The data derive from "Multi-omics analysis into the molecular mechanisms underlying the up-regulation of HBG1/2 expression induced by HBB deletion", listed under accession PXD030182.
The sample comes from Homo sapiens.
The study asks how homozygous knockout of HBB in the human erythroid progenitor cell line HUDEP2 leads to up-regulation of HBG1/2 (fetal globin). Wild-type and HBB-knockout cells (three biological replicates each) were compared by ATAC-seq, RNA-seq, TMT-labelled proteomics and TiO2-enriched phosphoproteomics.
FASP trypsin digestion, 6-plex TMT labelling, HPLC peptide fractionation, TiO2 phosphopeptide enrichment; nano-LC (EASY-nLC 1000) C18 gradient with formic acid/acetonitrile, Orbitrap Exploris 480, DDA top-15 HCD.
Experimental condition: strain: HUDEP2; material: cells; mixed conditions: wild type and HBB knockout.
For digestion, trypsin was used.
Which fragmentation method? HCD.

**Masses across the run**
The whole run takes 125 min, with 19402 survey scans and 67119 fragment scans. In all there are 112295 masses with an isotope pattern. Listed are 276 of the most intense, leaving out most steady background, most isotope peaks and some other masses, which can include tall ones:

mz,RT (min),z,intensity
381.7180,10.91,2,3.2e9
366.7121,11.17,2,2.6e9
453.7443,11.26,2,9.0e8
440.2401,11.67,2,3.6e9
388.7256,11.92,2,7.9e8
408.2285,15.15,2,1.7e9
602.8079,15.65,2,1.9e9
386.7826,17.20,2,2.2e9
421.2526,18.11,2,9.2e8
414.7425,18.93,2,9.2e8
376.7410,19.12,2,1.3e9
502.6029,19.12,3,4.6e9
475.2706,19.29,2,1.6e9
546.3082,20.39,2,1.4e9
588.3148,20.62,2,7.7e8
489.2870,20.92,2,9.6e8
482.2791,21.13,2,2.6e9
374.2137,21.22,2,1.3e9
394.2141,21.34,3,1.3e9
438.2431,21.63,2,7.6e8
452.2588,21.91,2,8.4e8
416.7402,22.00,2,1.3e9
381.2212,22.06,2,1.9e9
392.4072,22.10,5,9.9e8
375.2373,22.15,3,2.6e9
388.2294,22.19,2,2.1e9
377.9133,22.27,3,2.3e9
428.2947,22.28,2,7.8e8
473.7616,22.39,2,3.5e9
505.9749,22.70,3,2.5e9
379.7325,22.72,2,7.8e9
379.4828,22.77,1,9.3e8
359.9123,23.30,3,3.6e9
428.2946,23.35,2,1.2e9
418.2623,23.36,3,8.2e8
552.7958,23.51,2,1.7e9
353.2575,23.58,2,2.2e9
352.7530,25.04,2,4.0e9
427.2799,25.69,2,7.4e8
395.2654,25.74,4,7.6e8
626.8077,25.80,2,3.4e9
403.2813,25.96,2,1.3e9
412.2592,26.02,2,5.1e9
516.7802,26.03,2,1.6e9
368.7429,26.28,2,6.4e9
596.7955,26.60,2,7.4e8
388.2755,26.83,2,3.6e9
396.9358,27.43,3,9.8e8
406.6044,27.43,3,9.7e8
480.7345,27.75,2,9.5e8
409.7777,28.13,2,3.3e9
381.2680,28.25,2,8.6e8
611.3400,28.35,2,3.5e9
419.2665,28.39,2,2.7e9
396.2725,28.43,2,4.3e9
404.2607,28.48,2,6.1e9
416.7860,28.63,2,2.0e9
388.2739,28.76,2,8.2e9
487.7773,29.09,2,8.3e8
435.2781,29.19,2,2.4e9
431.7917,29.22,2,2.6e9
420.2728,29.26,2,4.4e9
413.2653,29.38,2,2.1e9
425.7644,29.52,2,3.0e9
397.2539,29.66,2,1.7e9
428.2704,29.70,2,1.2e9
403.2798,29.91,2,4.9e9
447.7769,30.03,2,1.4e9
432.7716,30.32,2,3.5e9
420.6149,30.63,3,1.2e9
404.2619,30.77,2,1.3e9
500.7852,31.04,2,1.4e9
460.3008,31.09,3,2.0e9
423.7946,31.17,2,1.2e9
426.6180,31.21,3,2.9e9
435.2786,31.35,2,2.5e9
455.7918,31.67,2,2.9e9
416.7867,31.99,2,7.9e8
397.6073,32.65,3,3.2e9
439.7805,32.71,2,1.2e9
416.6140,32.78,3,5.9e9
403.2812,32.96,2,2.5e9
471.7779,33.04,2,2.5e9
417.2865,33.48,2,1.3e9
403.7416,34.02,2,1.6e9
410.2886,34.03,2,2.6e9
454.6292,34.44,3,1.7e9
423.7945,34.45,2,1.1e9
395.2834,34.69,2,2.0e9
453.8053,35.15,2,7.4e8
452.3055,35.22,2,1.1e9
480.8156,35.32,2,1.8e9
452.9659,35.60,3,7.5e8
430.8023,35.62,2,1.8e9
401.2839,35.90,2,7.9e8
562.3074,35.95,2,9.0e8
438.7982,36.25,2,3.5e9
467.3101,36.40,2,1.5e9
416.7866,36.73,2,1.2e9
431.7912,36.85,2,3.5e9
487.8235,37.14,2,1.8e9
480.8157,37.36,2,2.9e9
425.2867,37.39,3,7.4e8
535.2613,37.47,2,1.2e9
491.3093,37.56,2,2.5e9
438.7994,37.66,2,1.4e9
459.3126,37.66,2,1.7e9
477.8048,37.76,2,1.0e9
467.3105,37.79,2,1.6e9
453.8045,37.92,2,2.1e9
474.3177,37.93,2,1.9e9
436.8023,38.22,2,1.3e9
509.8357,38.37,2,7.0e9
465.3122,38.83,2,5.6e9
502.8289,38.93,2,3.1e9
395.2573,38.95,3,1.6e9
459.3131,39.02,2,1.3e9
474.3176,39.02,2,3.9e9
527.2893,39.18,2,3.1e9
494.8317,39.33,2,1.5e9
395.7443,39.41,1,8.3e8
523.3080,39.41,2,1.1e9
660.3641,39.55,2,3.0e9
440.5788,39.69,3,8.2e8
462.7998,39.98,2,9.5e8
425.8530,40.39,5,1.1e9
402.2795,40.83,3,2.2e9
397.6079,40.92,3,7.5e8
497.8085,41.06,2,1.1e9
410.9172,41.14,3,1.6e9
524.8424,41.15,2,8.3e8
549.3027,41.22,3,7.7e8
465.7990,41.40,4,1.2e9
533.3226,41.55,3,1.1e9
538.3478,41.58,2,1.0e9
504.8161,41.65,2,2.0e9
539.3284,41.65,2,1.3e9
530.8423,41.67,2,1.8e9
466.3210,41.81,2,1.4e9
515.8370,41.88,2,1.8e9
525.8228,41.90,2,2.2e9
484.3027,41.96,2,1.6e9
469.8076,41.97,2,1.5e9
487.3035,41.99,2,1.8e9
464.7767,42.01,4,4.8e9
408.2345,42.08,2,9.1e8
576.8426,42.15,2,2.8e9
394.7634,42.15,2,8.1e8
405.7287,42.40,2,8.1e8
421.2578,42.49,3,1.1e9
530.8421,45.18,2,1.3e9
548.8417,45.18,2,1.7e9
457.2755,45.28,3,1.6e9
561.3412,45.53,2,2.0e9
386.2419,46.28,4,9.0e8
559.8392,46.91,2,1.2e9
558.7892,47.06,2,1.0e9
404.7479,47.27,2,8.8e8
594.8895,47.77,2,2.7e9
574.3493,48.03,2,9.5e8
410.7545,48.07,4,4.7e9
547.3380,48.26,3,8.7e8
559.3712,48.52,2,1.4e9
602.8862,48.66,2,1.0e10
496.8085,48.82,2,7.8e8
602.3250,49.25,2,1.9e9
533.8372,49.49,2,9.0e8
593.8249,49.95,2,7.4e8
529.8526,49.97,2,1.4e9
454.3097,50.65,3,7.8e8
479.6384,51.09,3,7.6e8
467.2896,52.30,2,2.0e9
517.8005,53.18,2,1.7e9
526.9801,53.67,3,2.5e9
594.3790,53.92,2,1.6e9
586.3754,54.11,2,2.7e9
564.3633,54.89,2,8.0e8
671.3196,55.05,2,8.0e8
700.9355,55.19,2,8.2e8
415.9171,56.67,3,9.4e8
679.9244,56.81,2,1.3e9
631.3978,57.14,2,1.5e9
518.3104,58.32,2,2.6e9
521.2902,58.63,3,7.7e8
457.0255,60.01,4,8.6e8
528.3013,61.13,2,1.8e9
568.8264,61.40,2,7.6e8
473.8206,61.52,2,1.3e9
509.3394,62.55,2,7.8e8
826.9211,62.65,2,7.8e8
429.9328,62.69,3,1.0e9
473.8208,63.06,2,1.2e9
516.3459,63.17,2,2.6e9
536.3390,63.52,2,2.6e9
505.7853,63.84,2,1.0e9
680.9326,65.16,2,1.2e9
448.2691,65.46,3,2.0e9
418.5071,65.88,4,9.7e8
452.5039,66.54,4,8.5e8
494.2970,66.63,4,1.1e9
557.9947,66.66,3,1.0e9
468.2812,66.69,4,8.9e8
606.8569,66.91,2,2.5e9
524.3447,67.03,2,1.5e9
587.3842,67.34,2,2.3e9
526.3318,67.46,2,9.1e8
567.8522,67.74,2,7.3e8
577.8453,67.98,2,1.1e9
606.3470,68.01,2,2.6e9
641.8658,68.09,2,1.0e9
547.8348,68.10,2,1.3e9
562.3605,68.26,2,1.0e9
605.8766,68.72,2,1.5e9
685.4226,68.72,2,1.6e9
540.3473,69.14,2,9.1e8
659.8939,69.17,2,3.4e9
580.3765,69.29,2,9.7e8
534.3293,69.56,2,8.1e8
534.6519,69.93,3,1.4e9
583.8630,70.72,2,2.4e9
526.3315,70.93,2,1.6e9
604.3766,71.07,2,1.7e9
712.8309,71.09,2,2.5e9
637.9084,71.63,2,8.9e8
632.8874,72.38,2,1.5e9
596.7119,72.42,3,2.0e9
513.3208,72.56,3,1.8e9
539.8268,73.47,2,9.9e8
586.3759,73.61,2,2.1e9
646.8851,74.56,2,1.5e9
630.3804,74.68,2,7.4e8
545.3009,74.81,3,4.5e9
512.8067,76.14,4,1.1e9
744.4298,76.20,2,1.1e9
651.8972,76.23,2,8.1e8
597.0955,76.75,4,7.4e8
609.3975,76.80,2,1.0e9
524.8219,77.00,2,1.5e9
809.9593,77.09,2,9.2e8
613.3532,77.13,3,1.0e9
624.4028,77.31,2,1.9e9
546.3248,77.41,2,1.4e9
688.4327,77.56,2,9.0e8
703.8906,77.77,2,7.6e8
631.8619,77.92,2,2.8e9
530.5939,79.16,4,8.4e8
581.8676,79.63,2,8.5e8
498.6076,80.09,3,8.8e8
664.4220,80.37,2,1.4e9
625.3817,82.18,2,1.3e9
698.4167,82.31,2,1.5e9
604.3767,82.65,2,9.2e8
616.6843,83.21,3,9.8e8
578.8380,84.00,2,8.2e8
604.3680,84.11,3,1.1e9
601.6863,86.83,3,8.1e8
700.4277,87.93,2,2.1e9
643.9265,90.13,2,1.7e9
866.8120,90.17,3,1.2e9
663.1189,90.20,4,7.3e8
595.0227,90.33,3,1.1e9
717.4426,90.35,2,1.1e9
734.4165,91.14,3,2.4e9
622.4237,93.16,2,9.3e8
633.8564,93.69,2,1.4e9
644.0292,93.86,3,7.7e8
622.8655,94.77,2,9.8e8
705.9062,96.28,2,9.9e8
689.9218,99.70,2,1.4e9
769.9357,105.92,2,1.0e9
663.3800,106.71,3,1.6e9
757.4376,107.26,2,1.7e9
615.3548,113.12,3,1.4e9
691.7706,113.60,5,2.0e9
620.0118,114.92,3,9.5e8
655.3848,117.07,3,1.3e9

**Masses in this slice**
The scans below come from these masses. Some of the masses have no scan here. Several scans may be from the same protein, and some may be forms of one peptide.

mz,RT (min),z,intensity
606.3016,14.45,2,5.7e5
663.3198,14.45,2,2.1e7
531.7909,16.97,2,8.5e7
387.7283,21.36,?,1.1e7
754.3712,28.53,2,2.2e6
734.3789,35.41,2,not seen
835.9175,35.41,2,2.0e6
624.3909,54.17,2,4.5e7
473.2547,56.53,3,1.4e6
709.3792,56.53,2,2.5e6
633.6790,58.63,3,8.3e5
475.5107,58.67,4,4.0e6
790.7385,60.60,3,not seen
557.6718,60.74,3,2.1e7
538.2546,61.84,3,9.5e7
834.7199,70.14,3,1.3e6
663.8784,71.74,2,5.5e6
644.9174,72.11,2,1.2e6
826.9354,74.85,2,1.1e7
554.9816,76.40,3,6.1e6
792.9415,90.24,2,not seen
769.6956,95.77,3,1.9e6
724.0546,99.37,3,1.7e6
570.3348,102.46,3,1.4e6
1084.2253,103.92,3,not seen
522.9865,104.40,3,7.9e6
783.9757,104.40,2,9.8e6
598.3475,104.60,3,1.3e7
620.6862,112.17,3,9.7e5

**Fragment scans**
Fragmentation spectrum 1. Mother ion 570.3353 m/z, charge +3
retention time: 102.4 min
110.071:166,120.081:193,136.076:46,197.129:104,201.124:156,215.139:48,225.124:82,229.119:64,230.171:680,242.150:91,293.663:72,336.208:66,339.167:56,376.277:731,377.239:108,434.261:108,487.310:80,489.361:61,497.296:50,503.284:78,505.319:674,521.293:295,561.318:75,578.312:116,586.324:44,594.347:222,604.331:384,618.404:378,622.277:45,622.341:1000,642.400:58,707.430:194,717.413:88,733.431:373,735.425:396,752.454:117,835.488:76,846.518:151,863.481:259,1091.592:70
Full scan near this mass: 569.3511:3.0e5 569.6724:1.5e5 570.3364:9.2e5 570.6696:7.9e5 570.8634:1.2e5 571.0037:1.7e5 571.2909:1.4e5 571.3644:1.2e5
Fragment ions: {"b4": 622.341, "y1": 376.277, "cleaved tag": 230.171, "y2": 505.319, "b5": 735.425, "b4-H2O": 604.331, "y3": 618.404, "y4": 733.431, "b3": 521.293, "b6": 863.481, "a4": 594.347, "a5": 707.430, "Imm-F": 120.081, "LD-CO internal": 201.124, "y5": 846.518, "b2": 434.261, "b1": 377.239, "TL-H2O internal": 197.129, "LQ internal": 242.150, "b5-H2O": 717.413, "y2-H2O": 487.310, "b3-H2O": 503.284, "a6": 835.488, "b8": 1091.592, "LD internal": 229.119, "TL internal": 215.139}
Sequences that fit:
1. [TMT6plex]-FGSTLQLDLEK[TMT6plex] | 0.99
From: R3H and coiled-coil domain-containing protein 1 (R3HCC1, Q9Y3T6)

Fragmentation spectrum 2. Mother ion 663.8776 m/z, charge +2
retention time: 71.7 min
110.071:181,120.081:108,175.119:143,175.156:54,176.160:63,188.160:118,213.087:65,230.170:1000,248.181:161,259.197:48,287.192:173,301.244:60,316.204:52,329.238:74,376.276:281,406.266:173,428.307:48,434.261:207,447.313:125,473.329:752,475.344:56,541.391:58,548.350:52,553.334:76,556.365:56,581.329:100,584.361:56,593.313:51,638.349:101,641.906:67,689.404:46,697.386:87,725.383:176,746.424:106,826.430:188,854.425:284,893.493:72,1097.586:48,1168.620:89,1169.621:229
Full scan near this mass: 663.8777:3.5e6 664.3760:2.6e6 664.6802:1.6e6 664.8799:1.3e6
Fragment ions: {"cleaved tag": 230.170, "y2": 473.329, "b6": 854.425, "y1": 376.276, "b2": 434.261, "a6": 826.430, "b5": 725.383, "a2": 406.266, "b1": 287.192, "Imm-F": 120.081, "y5": 746.424, "b4": 638.349, "b3": 581.329, "a5": 697.386, "a3": 553.334, "y6": 893.493, "y3-H2O": 584.361, "a1": 259.197, "y4": 689.404}
Sequences that fit:
1. [TMT6plex]-GFFGSEPK[TMT6plex] | 0.99
From: Transmembrane protein adipocyte-associated 1 (TPRA1, Q86W33)

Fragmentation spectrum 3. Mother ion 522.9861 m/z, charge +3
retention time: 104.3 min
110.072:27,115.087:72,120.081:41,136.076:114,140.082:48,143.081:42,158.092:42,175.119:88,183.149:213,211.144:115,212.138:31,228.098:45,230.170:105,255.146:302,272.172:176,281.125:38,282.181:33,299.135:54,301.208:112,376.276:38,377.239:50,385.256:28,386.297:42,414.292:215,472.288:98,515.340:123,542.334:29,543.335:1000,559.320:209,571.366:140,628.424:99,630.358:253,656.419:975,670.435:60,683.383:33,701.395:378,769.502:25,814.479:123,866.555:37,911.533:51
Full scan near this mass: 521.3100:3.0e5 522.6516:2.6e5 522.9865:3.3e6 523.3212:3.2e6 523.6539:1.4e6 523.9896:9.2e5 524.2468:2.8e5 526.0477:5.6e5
Fragment ions: {"b3": 543.335, "b4": 656.419, "y7": 701.395, "y2-NH3": 255.146, "y6": 630.358, "b2": 414.292, "LP-CO internal": 183.149, "y5": 559.320, "y2": 272.172, "y8": 814.479, "a3": 515.340, "LP internal": 211.144, "b1": 301.208, "cleaved tag": 230.170, "a4": 628.424, "y4": 472.288, "y1": 175.119, "AA-CO internal": 115.087, "y9": 911.533, "a2": 386.297, "AA internal": 143.081, "y1-NH3": 158.092, "b6": 866.555, "PLA internal": 282.181, "y7-H2O": 683.383, "y3": 385.256}
Sequences that fit:
1. [TMT6plex]-ALELPLAASSIPR | 0.99
From: Microtubule-associated protein 1S (MAP1S, Q66K74)

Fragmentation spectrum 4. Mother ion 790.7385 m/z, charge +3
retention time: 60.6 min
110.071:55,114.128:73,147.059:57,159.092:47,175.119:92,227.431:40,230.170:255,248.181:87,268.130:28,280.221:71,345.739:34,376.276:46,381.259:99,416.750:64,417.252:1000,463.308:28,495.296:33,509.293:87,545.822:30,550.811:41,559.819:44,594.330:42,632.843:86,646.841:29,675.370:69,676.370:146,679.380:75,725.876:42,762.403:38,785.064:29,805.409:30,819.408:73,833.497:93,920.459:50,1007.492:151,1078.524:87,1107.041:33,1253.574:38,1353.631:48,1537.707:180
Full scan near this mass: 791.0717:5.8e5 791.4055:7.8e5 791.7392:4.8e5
Fragment ions: {"b3²⁺": 417.252, "cleaved tag": 230.170, "y14": 1537.707, "y9": 1007.492, "b3": 833.497, "y1": 175.119, "b5²⁺": 509.293, "y10": 1078.524, "y7": 819.408, "y8": 920.459, "y12": 1353.631, "Imm-W": 159.092, "b6²⁺": 559.819, "b9²⁺": 725.876, "b6-H2O²⁺": 550.811, "b7²⁺": 646.841, "precursor-NH3³⁺": 785.064}
Sequences that fit:
1. [+229.1629]-K[+229.1629]MDPSTC[+71.0371]ASTGSVQWSR | 0.90
From: Disintegrin and metalloproteinase domain-containing protein 10 (ADAM10, O14672)

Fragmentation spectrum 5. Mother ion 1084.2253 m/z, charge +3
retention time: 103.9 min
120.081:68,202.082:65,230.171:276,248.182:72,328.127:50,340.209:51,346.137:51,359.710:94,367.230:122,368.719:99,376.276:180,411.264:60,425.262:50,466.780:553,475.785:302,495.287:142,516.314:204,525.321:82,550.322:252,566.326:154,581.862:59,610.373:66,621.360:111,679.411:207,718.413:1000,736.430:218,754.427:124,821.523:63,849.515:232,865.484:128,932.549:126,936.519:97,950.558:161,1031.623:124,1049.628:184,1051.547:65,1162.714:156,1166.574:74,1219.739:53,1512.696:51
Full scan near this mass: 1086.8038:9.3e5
Fragment ions: {"y4": 718.413, "b7-H2O²⁺": 466.780, "b7²⁺": 475.785, "cleaved tag": 230.171, "y2": 550.322, "b6": 849.515, "b5": 736.430, "b4": 679.411, "b8-H2O²⁺": 516.314, "b8": 1049.628, "y1": 376.276, "b7": 950.558, "b9": 1162.714, "b3": 566.326, "b2": 495.287, "y5": 865.484, "b7-H2O": 932.549, "b8-H2O": 1031.623, "b13²⁺": 754.427, "b1": 367.230, "y3": 621.360, "b5²⁺": 368.719, "y6": 936.519, "y4²⁺": 359.710, "b8²⁺": 525.321, "y8": 1166.574, "Imm-F": 120.081, "b10²⁺": 610.373, "SN internal": 202.082, "y7": 1051.547, "a6": 821.523, "b9²⁺": 581.862, "b10": 1219.739, "y11": 1512.696, "b4²⁺": 340.209, "GSNS internal": 346.137, "b6²⁺": 425.262}
Sequences that fit:
1. [+229.1629]-HQALGITVLGSNSMVSMQDDAFPAC[+71.0371]K[+229.1629] selected as M+1 | 0.90
From: Microtubule-associated protein 1S (MAP1S, Q66K74)

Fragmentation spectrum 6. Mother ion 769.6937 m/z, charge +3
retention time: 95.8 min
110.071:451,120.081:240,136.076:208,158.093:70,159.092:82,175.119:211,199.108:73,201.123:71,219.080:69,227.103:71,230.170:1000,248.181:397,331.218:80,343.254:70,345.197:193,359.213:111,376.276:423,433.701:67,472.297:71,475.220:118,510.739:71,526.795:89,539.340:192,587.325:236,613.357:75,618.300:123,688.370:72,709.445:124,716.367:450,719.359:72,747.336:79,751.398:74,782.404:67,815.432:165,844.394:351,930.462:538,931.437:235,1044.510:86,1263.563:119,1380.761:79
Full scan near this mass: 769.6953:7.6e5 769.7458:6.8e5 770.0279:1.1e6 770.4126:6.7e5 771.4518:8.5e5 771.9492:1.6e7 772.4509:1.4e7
Fragment ions: {"cleaved tag": 230.170, "b6": 930.462, "b4": 716.367, "y6": 844.394, "b3": 587.325, "y1": 175.119, "b5": 815.432, "y4": 618.300, "b9": 1263.563, "b1": 359.213, "y8": 1044.510, "Imm-W": 159.092, "a1": 331.218, "y5": 747.336, "PE-CO internal": 199.108, "a4": 688.370, "b2": 472.297, "PE internal": 227.103, "LS internal": 201.123, "y1-NH3": 158.093, "MS internal": 219.080}
Sequences that fit:
1. [TMT6plex]-ELDEVDMSDLSPEEQWR | 0.99
From: E3 ubiquitin ligase RNF121 (RNF121, Q9H920)

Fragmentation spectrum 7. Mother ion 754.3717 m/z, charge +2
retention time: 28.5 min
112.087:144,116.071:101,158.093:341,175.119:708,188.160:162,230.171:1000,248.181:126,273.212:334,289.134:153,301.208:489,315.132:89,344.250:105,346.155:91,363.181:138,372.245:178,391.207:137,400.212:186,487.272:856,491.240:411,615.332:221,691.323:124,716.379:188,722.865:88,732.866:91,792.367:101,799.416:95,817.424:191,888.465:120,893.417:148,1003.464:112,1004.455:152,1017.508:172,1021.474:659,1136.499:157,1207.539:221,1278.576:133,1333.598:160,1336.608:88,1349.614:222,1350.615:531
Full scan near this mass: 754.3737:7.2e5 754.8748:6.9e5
Fragment ions: {"cleaved tag": 230.171, "b3": 487.272, "y1": 175.119, "y9": 1021.474, "b1": 301.208, "y4": 491.240, "y1-NH3": 158.093, "a1": 273.212, "y11": 1207.539, "b4": 615.332, "b6": 817.424, "b5": 716.379, "b2": 372.245, "b8": 1017.508, "y10": 1136.499, "y2-NH3": 289.134, "y9-NH3": 1004.455, "y8": 893.417, "Imm-R-NH3": 112.087, "y3": 363.181, "y6": 691.323, "b7": 888.465, "y9-H2O": 1003.464, "a2": 344.250, "y7": 792.367, "b6-H2O": 799.416, "y3-NH3": 346.155, "ADQ internal": 315.132}
Sequences that fit:
1. [TMT6plex]-AADQTTAEQGMR | 0.99
From: Golgin subfamily A member 1 (GOLGA1, Q92805)

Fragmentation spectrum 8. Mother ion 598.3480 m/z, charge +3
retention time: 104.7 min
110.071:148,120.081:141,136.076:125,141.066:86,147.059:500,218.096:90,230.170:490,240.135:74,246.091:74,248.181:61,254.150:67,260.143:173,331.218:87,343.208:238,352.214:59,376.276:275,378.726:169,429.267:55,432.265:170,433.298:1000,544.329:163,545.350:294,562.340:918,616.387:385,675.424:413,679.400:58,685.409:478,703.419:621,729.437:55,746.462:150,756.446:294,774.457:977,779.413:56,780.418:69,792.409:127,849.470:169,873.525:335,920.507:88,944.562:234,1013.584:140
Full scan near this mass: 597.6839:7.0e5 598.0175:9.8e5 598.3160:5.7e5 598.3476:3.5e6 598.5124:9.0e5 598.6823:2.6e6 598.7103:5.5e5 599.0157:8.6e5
Fragment ions: {"y2": 433.298, "b6": 774.457, "y3": 562.340, "b5": 703.419, "cleaved tag": 230.170, "b5-H2O": 685.409, "y4": 675.424, "b4": 616.387, "b7": 873.525, "b6-H2O": 756.446, "b3": 545.350, "y1": 376.276, "b8": 944.562, "b2": 432.265, "y5": 849.470, "y3-H2O": 544.329, "a6": 746.462, "AC[+71.0371]-CO internal": 218.096, "y6": 920.507, "b1": 331.218, "AC[+71.0371] internal": 246.091}
Sequences that fit:
1. [+229.1629]-TTLASAVAC[+71.0371]LEGK[+229.1629] | 0.90
From: BRCA1-associated protein (BRAP, Q7Z569)

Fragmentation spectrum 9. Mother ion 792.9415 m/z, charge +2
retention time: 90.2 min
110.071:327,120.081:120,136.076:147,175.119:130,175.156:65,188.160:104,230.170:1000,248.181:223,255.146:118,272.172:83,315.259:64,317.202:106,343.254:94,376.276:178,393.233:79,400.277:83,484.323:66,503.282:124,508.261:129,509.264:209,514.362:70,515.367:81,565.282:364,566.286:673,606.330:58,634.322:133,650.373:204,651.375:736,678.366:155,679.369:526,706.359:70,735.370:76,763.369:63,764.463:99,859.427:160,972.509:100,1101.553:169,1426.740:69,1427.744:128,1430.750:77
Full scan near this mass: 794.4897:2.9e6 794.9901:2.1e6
Fragment ions: {"cleaved tag": 230.170, "b7": 1101.553, "b5": 859.427, "y1": 175.119, "y2-NH3": 255.146, "b6": 972.509, "b1": 343.254, "y2": 272.172, "y4": 484.323, "a1": 315.259}
Sequences that fit:
1. [TMT6plex]-LEEEELEVLPR | 0.90
From: E3 ubiquitin-protein ligase TRIM11 (TRIM11, Q96F44)

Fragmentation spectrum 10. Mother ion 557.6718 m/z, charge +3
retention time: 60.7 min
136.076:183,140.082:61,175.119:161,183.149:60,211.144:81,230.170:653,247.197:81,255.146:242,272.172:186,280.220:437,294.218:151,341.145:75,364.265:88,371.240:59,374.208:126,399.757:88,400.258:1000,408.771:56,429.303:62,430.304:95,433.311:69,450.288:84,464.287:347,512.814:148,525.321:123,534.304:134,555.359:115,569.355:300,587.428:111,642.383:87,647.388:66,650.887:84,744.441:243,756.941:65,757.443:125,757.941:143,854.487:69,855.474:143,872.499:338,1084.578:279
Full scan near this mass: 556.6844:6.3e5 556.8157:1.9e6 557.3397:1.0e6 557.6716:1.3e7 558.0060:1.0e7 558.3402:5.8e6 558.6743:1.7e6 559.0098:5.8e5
Fragment ions: {"b3²⁺": 400.258, "cleaved tag": 230.170, "b4²⁺": 464.287, "y7": 872.499, "b6²⁺": 569.355, "y9": 1084.578, "y6": 744.441, "y2-NH3": 255.146, "y2": 272.172, "Imm-Y": 136.076, "y1": 175.119, "b1²⁺": 294.218, "b5²⁺": 512.814, "y7-NH3": 855.474, "y4": 534.304, "PLY internal": 374.208, "b1": 587.428, "b7²⁺": 650.887, "PL internal": 211.144, "PDQ internal": 341.145, "y5": 647.388, "PL-CO internal": 183.149, "y3": 371.240}
Sequences that fit:
1. [TMT6plex]-K[TMT6plex]PDQPLYVPR | 0.99
From: R3H and coiled-coil domain-containing protein 1 (R3HCC1, Q9Y3T6)

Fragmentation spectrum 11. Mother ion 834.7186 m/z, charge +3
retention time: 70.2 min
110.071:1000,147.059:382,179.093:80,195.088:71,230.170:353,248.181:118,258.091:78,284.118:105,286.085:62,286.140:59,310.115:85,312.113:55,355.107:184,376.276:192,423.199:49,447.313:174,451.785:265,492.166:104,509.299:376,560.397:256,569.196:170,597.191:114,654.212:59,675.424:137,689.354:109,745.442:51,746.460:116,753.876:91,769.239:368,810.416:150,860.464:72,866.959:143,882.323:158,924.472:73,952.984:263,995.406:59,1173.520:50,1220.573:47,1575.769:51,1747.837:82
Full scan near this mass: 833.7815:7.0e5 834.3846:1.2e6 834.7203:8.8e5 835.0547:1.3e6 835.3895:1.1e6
Fragment ions: none
Sequences that fit: none found

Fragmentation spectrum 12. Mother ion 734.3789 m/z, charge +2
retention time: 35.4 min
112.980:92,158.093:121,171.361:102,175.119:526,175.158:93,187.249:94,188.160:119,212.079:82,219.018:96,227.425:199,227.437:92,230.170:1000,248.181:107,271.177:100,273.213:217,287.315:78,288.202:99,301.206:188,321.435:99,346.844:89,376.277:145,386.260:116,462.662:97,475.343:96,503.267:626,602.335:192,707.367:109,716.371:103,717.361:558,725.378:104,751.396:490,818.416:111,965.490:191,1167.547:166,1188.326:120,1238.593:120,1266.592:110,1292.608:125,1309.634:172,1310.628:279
Fragment ions: {"cleaved tag": 230.170, "b3": 503.267, "b5": 717.361, "y1": 175.119, "y7": 751.396, "a1": 273.213, "b4": 602.335, "y9": 965.490, "b1": 301.206, "y11": 1167.547, "y1-NH3": 158.093, "b6": 818.416, "precursor-H2O²⁺": 725.378, "y2-NH3": 271.177, "y2": 288.202}
Sequences that fit:
1. [TMT6plex]-ASDVDTSSSTLR | 0.99
From: Msx2-interacting protein (SPEN, Q96T58)

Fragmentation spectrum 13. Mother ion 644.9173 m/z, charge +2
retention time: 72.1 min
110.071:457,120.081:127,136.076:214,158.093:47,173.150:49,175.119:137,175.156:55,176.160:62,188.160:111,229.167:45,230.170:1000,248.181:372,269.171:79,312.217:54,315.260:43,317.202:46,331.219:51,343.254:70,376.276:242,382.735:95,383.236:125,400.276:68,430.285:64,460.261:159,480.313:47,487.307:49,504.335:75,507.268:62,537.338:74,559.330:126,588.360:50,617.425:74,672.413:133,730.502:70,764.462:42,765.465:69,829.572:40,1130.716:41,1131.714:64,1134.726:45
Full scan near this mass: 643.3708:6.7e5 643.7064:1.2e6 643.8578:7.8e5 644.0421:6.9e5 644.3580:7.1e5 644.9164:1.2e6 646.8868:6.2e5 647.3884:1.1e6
Fragment ions: {"cleaved tag": 230.170, "y1": 376.276, "b2": 460.261, "b4": 672.413, "b3": 559.330, "y2": 504.335, "y3": 617.425, "y4": 730.502, "b1": 331.219, "y2-NH3": 487.307, "y5": 829.572}
Sequences that fit:
1. [TMT6plex]-TEVLLQK[TMT6plex] | 0.99
From: Golgin subfamily A member 1 (GOLGA1, Q92805)

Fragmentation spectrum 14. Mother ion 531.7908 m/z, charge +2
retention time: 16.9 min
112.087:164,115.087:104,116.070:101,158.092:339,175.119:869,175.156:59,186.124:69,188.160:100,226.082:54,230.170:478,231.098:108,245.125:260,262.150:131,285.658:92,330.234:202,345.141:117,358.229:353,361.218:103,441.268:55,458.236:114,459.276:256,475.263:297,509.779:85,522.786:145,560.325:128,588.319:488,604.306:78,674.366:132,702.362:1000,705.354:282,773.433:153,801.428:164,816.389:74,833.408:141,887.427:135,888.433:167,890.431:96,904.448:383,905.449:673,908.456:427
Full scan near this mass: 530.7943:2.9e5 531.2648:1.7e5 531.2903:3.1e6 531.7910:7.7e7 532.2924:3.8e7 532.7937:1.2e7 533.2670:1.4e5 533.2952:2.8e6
Fragment ions: {"b4": 702.362, "y1": 175.119, "b3": 588.319, "cleaved tag": 230.170, "b1": 358.229, "y1-NH3": 158.092, "y4": 475.263, "y6": 705.354, "y2-NH3": 245.125, "b2": 459.276, "a1": 330.234, "Imm-R-NH3": 112.087, "b5": 801.428, "a5": 773.433, "precursor-H2O²⁺": 522.786, "a4": 674.366, "y2": 262.150, "a3": 560.325, "TEN internal": 345.141, "y4-NH3": 458.236, "TE internal": 231.098, "y3": 361.218, "y5": 604.306, "b2-H2O": 441.268}
Sequences that fit:
1. [TMT6plex]-QTENVSR | 0.99
From: Microtubule-associated protein 1S (MAP1S, Q66K74)

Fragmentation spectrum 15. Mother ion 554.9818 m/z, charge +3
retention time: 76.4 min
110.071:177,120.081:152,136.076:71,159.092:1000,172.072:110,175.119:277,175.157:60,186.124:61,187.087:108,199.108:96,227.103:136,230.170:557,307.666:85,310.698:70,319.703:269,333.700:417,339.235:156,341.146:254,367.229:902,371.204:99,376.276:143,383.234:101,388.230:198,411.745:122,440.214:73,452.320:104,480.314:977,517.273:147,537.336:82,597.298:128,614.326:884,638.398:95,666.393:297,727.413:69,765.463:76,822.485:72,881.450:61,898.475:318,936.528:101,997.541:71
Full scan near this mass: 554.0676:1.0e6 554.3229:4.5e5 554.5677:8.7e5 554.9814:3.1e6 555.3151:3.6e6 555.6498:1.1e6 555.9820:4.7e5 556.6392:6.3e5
Fragment ions: {"Imm-W": 159.092, "b2": 480.314, "b1": 367.229, "y5": 614.326, "cleaved tag": 230.170, "b3²⁺": 333.700, "y8": 898.475, "b3": 666.393, "y1": 175.119, "PEN internal": 341.146, "y3": 388.230, "Imm-H": 110.071, "a1": 339.235, "y4": 517.273, "PE internal": 227.103, "y5-NH3": 597.298, "b5²⁺": 411.745, "GN internal": 172.072, "a2": 452.320, "b4²⁺": 383.234, "b6": 936.528, "y3-NH3": 371.204, "PE-CO internal": 199.108, "a3": 638.398, "y5²⁺": 307.666, "b4": 765.463, "PENV internal": 440.214, "b5": 822.485, "y9": 997.541, "y6": 727.413, "y8-NH3": 881.450}
Sequences that fit:
1. [TMT6plex]-HLWVGNLPENVR | 0.99
From: Msx2-interacting protein (SPEN, Q96T58)

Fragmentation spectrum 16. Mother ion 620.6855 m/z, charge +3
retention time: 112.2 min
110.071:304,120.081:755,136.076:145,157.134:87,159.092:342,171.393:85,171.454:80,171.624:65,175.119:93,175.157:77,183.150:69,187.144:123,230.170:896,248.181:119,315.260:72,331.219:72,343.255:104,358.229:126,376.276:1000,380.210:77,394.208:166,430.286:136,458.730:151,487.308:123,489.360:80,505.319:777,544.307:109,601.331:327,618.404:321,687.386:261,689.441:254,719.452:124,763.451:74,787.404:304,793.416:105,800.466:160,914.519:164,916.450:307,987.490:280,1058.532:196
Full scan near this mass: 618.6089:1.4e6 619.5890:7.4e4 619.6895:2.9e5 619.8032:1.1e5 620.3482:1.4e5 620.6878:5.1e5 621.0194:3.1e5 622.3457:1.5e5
Fragment ions: {"y1": 376.276, "cleaved tag": 230.170, "y2": 505.319, "Imm-W": 159.092, "b3": 601.331, "y3": 618.404, "b5": 916.450, "b4": 787.404, "b6": 987.490, "y4": 689.441, "b7": 1058.532, "b1": 358.229, "y2-H2O": 487.308, "b2": 544.307}
Sequences that fit:
1. [TMT6plex]-QWGWEAALAIEK[TMT6plex] | 0.99
From: Mannosyl-oligosaccharide 1,2-alpha-mannosidase IB (MAN1A2, O60476)

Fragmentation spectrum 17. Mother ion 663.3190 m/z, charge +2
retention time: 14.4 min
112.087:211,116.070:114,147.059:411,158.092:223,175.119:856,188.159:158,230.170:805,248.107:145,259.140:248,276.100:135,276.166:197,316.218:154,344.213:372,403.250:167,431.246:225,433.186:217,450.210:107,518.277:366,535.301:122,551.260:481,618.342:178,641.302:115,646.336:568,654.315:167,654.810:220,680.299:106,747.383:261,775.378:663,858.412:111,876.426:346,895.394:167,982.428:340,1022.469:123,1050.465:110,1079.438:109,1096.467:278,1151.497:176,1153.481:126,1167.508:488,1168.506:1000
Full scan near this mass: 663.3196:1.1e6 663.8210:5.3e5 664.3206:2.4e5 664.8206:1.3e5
Fragment ions: {"y1": 175.119, "cleaved tag": 230.170, "b5": 775.378, "b4": 646.336, "y4": 551.260, "b1": 344.213, "b3": 518.277, "b6": 876.426, "y8": 982.428, "a5": 747.383, "y2-NH3": 259.140, "b2": 431.246, "y1-NH3": 158.092, "precursor-NH3²⁺": 654.810, "y3-NH3": 433.186, "Imm-R-NH3": 112.087, "y2": 276.166, "a4": 618.342, "y7": 895.394, "a2": 403.250, "precursor-H2O²⁺": 654.315, "a1": 316.218, "TC[+71.0371]-CO internal": 248.107, "TC[+71.0371] internal": 276.100, "b6-H2O": 858.412, "b7": 1050.465, "y3": 450.210, "y5": 680.299}
Sequences that fit:
1. [+229.1629]-NSSQETC[+71.0371]TR | 0.90
From: Glutamine-dependent NAD(+) synthetase (NADSYN1, Q6IA69)

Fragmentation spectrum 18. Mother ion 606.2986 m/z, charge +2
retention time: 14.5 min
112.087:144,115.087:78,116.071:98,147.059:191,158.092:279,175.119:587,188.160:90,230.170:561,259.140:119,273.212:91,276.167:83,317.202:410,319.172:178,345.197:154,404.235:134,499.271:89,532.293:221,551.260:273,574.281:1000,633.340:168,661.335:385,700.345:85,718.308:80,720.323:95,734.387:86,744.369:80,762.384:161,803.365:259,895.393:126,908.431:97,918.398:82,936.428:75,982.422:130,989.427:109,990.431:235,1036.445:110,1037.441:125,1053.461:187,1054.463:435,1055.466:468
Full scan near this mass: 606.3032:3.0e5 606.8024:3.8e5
Compared with scan 17, this peptide measures about 114.04 Da lighter. The two peak together, so the shorter may have broken off the longer in the ion source. Shared peaks include scan 17's y1, y2, y4 and y7. Moved by the same mass: scan 17's b2 to 317.202 (b1 here), b3 to 404.235 (b2 here), b4 to 532.293 (b3 here), b5 to 661.335 (b4 here), b6 to 762.384 (b5 here).
Fragment ions: {"y1": 175.119, "cleaved tag": 230.170, "b1": 317.202, "b4": 661.335, "y1-NH3": 158.092, "y4": 551.260, "b3": 532.293, "a4": 633.340, "b5": 762.384, "Imm-R-NH3": 112.087, "b2": 404.235, "y7": 895.393, "y2-NH3": 259.140, "a6": 908.431, "a5": 734.387, "y2": 276.167, "b5-H2O": 744.369, "b6": 936.428}
Sequences that fit:
1. [+229.1629]-SSQETC[+71.0371]TR | 0.90
From: Glutamine-dependent NAD(+) synthetase (NADSYN1, Q6IA69)

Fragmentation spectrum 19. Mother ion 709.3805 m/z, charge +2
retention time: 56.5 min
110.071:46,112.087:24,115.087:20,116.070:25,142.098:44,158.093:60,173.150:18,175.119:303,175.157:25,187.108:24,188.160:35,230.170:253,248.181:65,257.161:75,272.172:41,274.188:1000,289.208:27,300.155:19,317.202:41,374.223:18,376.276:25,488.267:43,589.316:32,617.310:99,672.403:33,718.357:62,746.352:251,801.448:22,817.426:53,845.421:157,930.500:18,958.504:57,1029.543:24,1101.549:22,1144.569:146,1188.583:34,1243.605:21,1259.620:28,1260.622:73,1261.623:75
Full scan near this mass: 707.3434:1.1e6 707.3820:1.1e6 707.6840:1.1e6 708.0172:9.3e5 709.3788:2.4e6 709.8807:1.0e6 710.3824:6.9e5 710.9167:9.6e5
Fragment ions: {"y2": 274.188, "y1": 175.119, "cleaved tag": 230.170, "b5": 746.352, "b6": 845.421, "b9": 1144.569, "b4": 617.310, "y2-NH3": 257.161, "a5": 718.357, "y1-NH3": 158.093, "b7": 958.504, "a6": 817.426, "b3": 488.267, "b1": 317.202, "y6": 672.403, "a4": 589.316, "a1": 289.208, "Imm-R-NH3": 112.087, "b8": 1029.543, "y10": 1101.549, "y7": 801.448, "LAD internal": 300.155, "b2": 374.223}
Sequences that fit:
1. [TMT6plex]-SGNEEVLADVR | 0.99
From: Glutamine-dependent NAD(+) synthetase (NADSYN1, Q6IA69)

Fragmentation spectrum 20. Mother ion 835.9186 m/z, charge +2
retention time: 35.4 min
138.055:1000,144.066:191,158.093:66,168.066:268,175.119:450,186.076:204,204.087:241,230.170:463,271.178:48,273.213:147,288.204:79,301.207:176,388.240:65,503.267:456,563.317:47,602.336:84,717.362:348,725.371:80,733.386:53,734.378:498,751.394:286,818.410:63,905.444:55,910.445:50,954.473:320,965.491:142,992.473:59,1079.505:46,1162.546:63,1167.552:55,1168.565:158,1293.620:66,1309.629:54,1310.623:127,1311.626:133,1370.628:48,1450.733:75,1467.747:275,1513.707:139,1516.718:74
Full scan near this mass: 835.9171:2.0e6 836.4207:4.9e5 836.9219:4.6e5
Fragment ions: {"ox HexNAc fragment": 138.055, "cleaved tag": 230.170, "b3": 503.267, "y1": 175.119, "b5": 717.362, "y7": 751.394, "Y0": 1467.747, "ox HexNAc-2H2O": 168.066, "ox HexNAc": 204.087, "ox HexNAc-H2O": 186.076, "ox HexNAc fragment": 144.066, "b1": 301.207, "a1": 273.213, "y9": 965.491, "b4": 602.336, "y2": 288.204, "y1-NH3": 158.093, "b2": 388.240, "b6": 818.410, "b10-H2O": 1162.546, "b8": 992.473, "b7": 905.444, "y11": 1167.552, "y7-H2O": 733.386, "y2-NH3": 271.178, "y5": 563.317, "b9": 1079.505}
Sequences that fit:
1. [TMT6plex]-ASDVDTSSSTLR with O-linked sugar of composition HexNAc1 (+203.079 Da); the site is not settled | 0.90
From: Msx2-interacting protein (SPEN, Q96T58)

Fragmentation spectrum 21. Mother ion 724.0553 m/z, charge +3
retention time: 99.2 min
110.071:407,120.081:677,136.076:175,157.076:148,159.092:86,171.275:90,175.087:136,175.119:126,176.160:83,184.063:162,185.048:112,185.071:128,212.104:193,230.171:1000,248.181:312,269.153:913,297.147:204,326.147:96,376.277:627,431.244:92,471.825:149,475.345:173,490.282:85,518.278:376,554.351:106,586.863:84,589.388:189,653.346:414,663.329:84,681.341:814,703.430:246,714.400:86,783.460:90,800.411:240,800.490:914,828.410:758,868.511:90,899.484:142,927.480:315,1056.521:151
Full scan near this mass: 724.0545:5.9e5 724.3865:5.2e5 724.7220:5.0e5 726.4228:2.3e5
Fragment ions: none
Sequences that fit: not identified

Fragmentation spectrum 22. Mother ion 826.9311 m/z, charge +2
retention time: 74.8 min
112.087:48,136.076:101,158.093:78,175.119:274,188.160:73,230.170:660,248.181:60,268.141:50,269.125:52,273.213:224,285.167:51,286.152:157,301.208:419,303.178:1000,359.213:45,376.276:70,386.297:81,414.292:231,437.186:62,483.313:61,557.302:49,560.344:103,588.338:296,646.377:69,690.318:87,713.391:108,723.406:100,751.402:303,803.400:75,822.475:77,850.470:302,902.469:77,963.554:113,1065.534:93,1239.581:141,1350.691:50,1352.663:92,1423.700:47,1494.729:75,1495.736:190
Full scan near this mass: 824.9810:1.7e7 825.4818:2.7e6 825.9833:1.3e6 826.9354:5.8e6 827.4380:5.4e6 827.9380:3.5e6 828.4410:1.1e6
Fragment ions: {"y2": 303.178, "cleaved tag": 230.170, "b1": 301.208, "b4": 751.402, "b5": 850.470, "b3": 588.338, "y1": 175.119, "b2": 414.292, "a1": 273.213, "y2-NH3": 286.152, "y10": 1239.581, "b6": 963.554, "a3": 560.344, "Imm-Y": 136.076, "a4": 723.406, "y9": 1065.534, "y11": 1352.663, "y6": 690.318, "a2": 386.297, "y1-NH3": 158.093, "y8": 902.469, "a5": 822.475, "y7": 803.400, "C[+71.0371]YV internal": 437.186, "y2-H2O": 285.167, "b10": 1350.691, "Imm-R-NH3": 112.087}
Sequences that fit:
1. [+229.1629]-ALC[+71.0371]YVISGQDQR | 0.90
From: Microtubule-associated protein 1S (MAP1S, Q66K74)

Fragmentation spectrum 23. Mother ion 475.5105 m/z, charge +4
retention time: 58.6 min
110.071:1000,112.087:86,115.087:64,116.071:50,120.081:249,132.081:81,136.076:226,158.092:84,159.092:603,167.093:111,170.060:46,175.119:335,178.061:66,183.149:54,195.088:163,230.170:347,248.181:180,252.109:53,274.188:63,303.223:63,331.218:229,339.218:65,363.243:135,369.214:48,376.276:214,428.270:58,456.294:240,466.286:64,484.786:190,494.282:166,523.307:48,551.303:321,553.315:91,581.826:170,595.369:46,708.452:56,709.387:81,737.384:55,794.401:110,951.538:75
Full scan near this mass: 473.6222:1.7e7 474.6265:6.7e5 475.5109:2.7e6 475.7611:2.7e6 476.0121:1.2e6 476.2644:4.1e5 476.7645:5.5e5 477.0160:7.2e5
Fragment ions: {"Imm-H": 110.071, "Imm-W": 159.092, "cleaved tag": 230.170, "y1": 175.119, "b3": 551.303, "y4": 456.294, "b1": 331.218, "Imm-Y": 136.076, "y8²⁺": 484.786, "y10²⁺": 581.826, "b2": 494.282, "GH internal": 195.088, "y6²⁺": 363.243, "GH-CO internal": 167.093, "b5": 794.401, "y9²⁺": 553.315, "Imm-R-NH3": 112.087, "y1-NH3": 158.092, "a4": 709.387, "y8-NH3": 951.538, "a2": 466.286, "a1": 303.223, "y6-NH3": 708.452, "b4": 737.384, "HN internal": 252.109, "y9³⁺": 369.214, "a3": 523.307, "y5-NH3": 595.369}
Sequences that fit:
1. [TMT6plex]-TYGWGHNELRPIAR | 0.99
From: Mannosyl-oligosaccharide 1,2-alpha-mannosidase IB (MAN1A2, O60476)

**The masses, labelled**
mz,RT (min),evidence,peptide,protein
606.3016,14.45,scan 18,[+229.1629]-SSQETC[+71.0371]TR,NADSYN1
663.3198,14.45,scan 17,[+229.1629]-NSSQETC[+71.0371]TR,NADSYN1
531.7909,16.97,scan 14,[TMT6plex]-QTENVSR,MAP1S
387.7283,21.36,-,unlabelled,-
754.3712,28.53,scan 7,[TMT6plex]-AADQTTAEQGMR,GOLGA1
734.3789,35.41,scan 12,[TMT6plex]-ASDVDTSSSTLR,SPEN
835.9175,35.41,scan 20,"[TMT6plex]-ASDVDTSSSTLR, carrying O-linked sugar of composition HexNAc1 (+203.079 Da) at an undetermined site",SPEN
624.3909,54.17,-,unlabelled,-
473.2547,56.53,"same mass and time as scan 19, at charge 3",[TMT6plex]-SGNEEVLADVR,NADSYN1
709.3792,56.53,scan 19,[TMT6plex]-SGNEEVLADVR,NADSYN1
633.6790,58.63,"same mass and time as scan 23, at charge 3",[TMT6plex]-TYGWGHNELRPIAR,MAN1A2
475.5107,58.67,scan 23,[TMT6plex]-TYGWGHNELRPIAR,MAN1A2
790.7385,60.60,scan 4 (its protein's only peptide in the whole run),[+229.1629]-K[+229.1629]MDPSTC[+71.0371]ASTGSVQWSR,ADAM10 (rests on one peptide)
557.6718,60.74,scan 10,[TMT6plex]-K[TMT6plex]PDQPLYVPR,R3HCC1
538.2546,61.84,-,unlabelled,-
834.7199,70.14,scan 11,unlabelled,-
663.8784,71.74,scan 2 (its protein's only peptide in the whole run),[TMT6plex]-GFFGSEPK[TMT6plex],TPRA1 (rests on one peptide)
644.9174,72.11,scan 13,[TMT6plex]-TEVLLQK[TMT6plex],GOLGA1
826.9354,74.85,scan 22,[+229.1629]-ALC[+71.0371]YVISGQDQR,MAP1S
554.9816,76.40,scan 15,[TMT6plex]-HLWVGNLPENVR,SPEN
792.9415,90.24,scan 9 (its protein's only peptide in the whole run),[TMT6plex]-LEEEELEVLPR,TRIM11 (rests on one peptide)
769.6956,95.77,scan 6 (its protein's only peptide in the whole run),[TMT6plex]-ELDEVDMSDLSPEEQWR,RNF121 (rests on one peptide)
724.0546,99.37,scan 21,unlabelled,-
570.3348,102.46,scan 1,[TMT6plex]-FGSTLQLDLEK[TMT6plex],R3HCC1
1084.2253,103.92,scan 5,[+229.1629]-HQALGITVLGSNSMVSMQDDAFPAC[+71.0371]K[+229.1629] selected as M+1,MAP1S
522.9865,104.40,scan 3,[TMT6plex]-ALELPLAASSIPR,MAP1S
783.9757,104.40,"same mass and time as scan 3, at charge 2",[TMT6plex]-ALELPLAASSIPR,MAP1S
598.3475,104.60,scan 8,[+229.1629]-TTLASAVAC[+71.0371]LEGK[+229.1629],BRAP
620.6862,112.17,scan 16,[TMT6plex]-QWGWEAALAIEK[TMT6plex],MAN1A2

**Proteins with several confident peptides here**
- Scans 1 and 10: 2 peptides of R3H and coiled-coil domain-containing protein 1 (R3HCC1, Q9Y3T6). These scans cover residues 132-141 and 234-244 of its 440 residues.
- Scans 3, 5, 14 and 22: 4 peptides of Microtubule-associated protein 1S (MAP1S, Q66K74). These scans cover residues 623-635, 855-861, 973-984 and 1031-1056 of its 1059 residues.
- Scans 7 and 13: 2 peptides of Golgin subfamily A member 1 (GOLGA1, Q92805). These scans cover residues 427-438 and 518-524 of its 767 residues.
- Scans 12, 15 and 20: 2 peptides of Msx2-interacting protein (SPEN, Q96T58). These scans cover residues 7-18 and 2524-2535 of its 3664 residues.
- Scans 16 and 23: 2 peptides of Mannosyl-oligosaccharide 1,2-alpha-mannosidase IB (MAN1A2, O60476). These scans cover residues 197-210 and 552-563 of its 641 residues.
- Scans 17, 18 and 19: 3 peptides of Glutamine-dependent NAD(+) synthetase (NADSYN1, Q6IA69). These scans cover residues 382-392 and 422-430 of its 706 residues.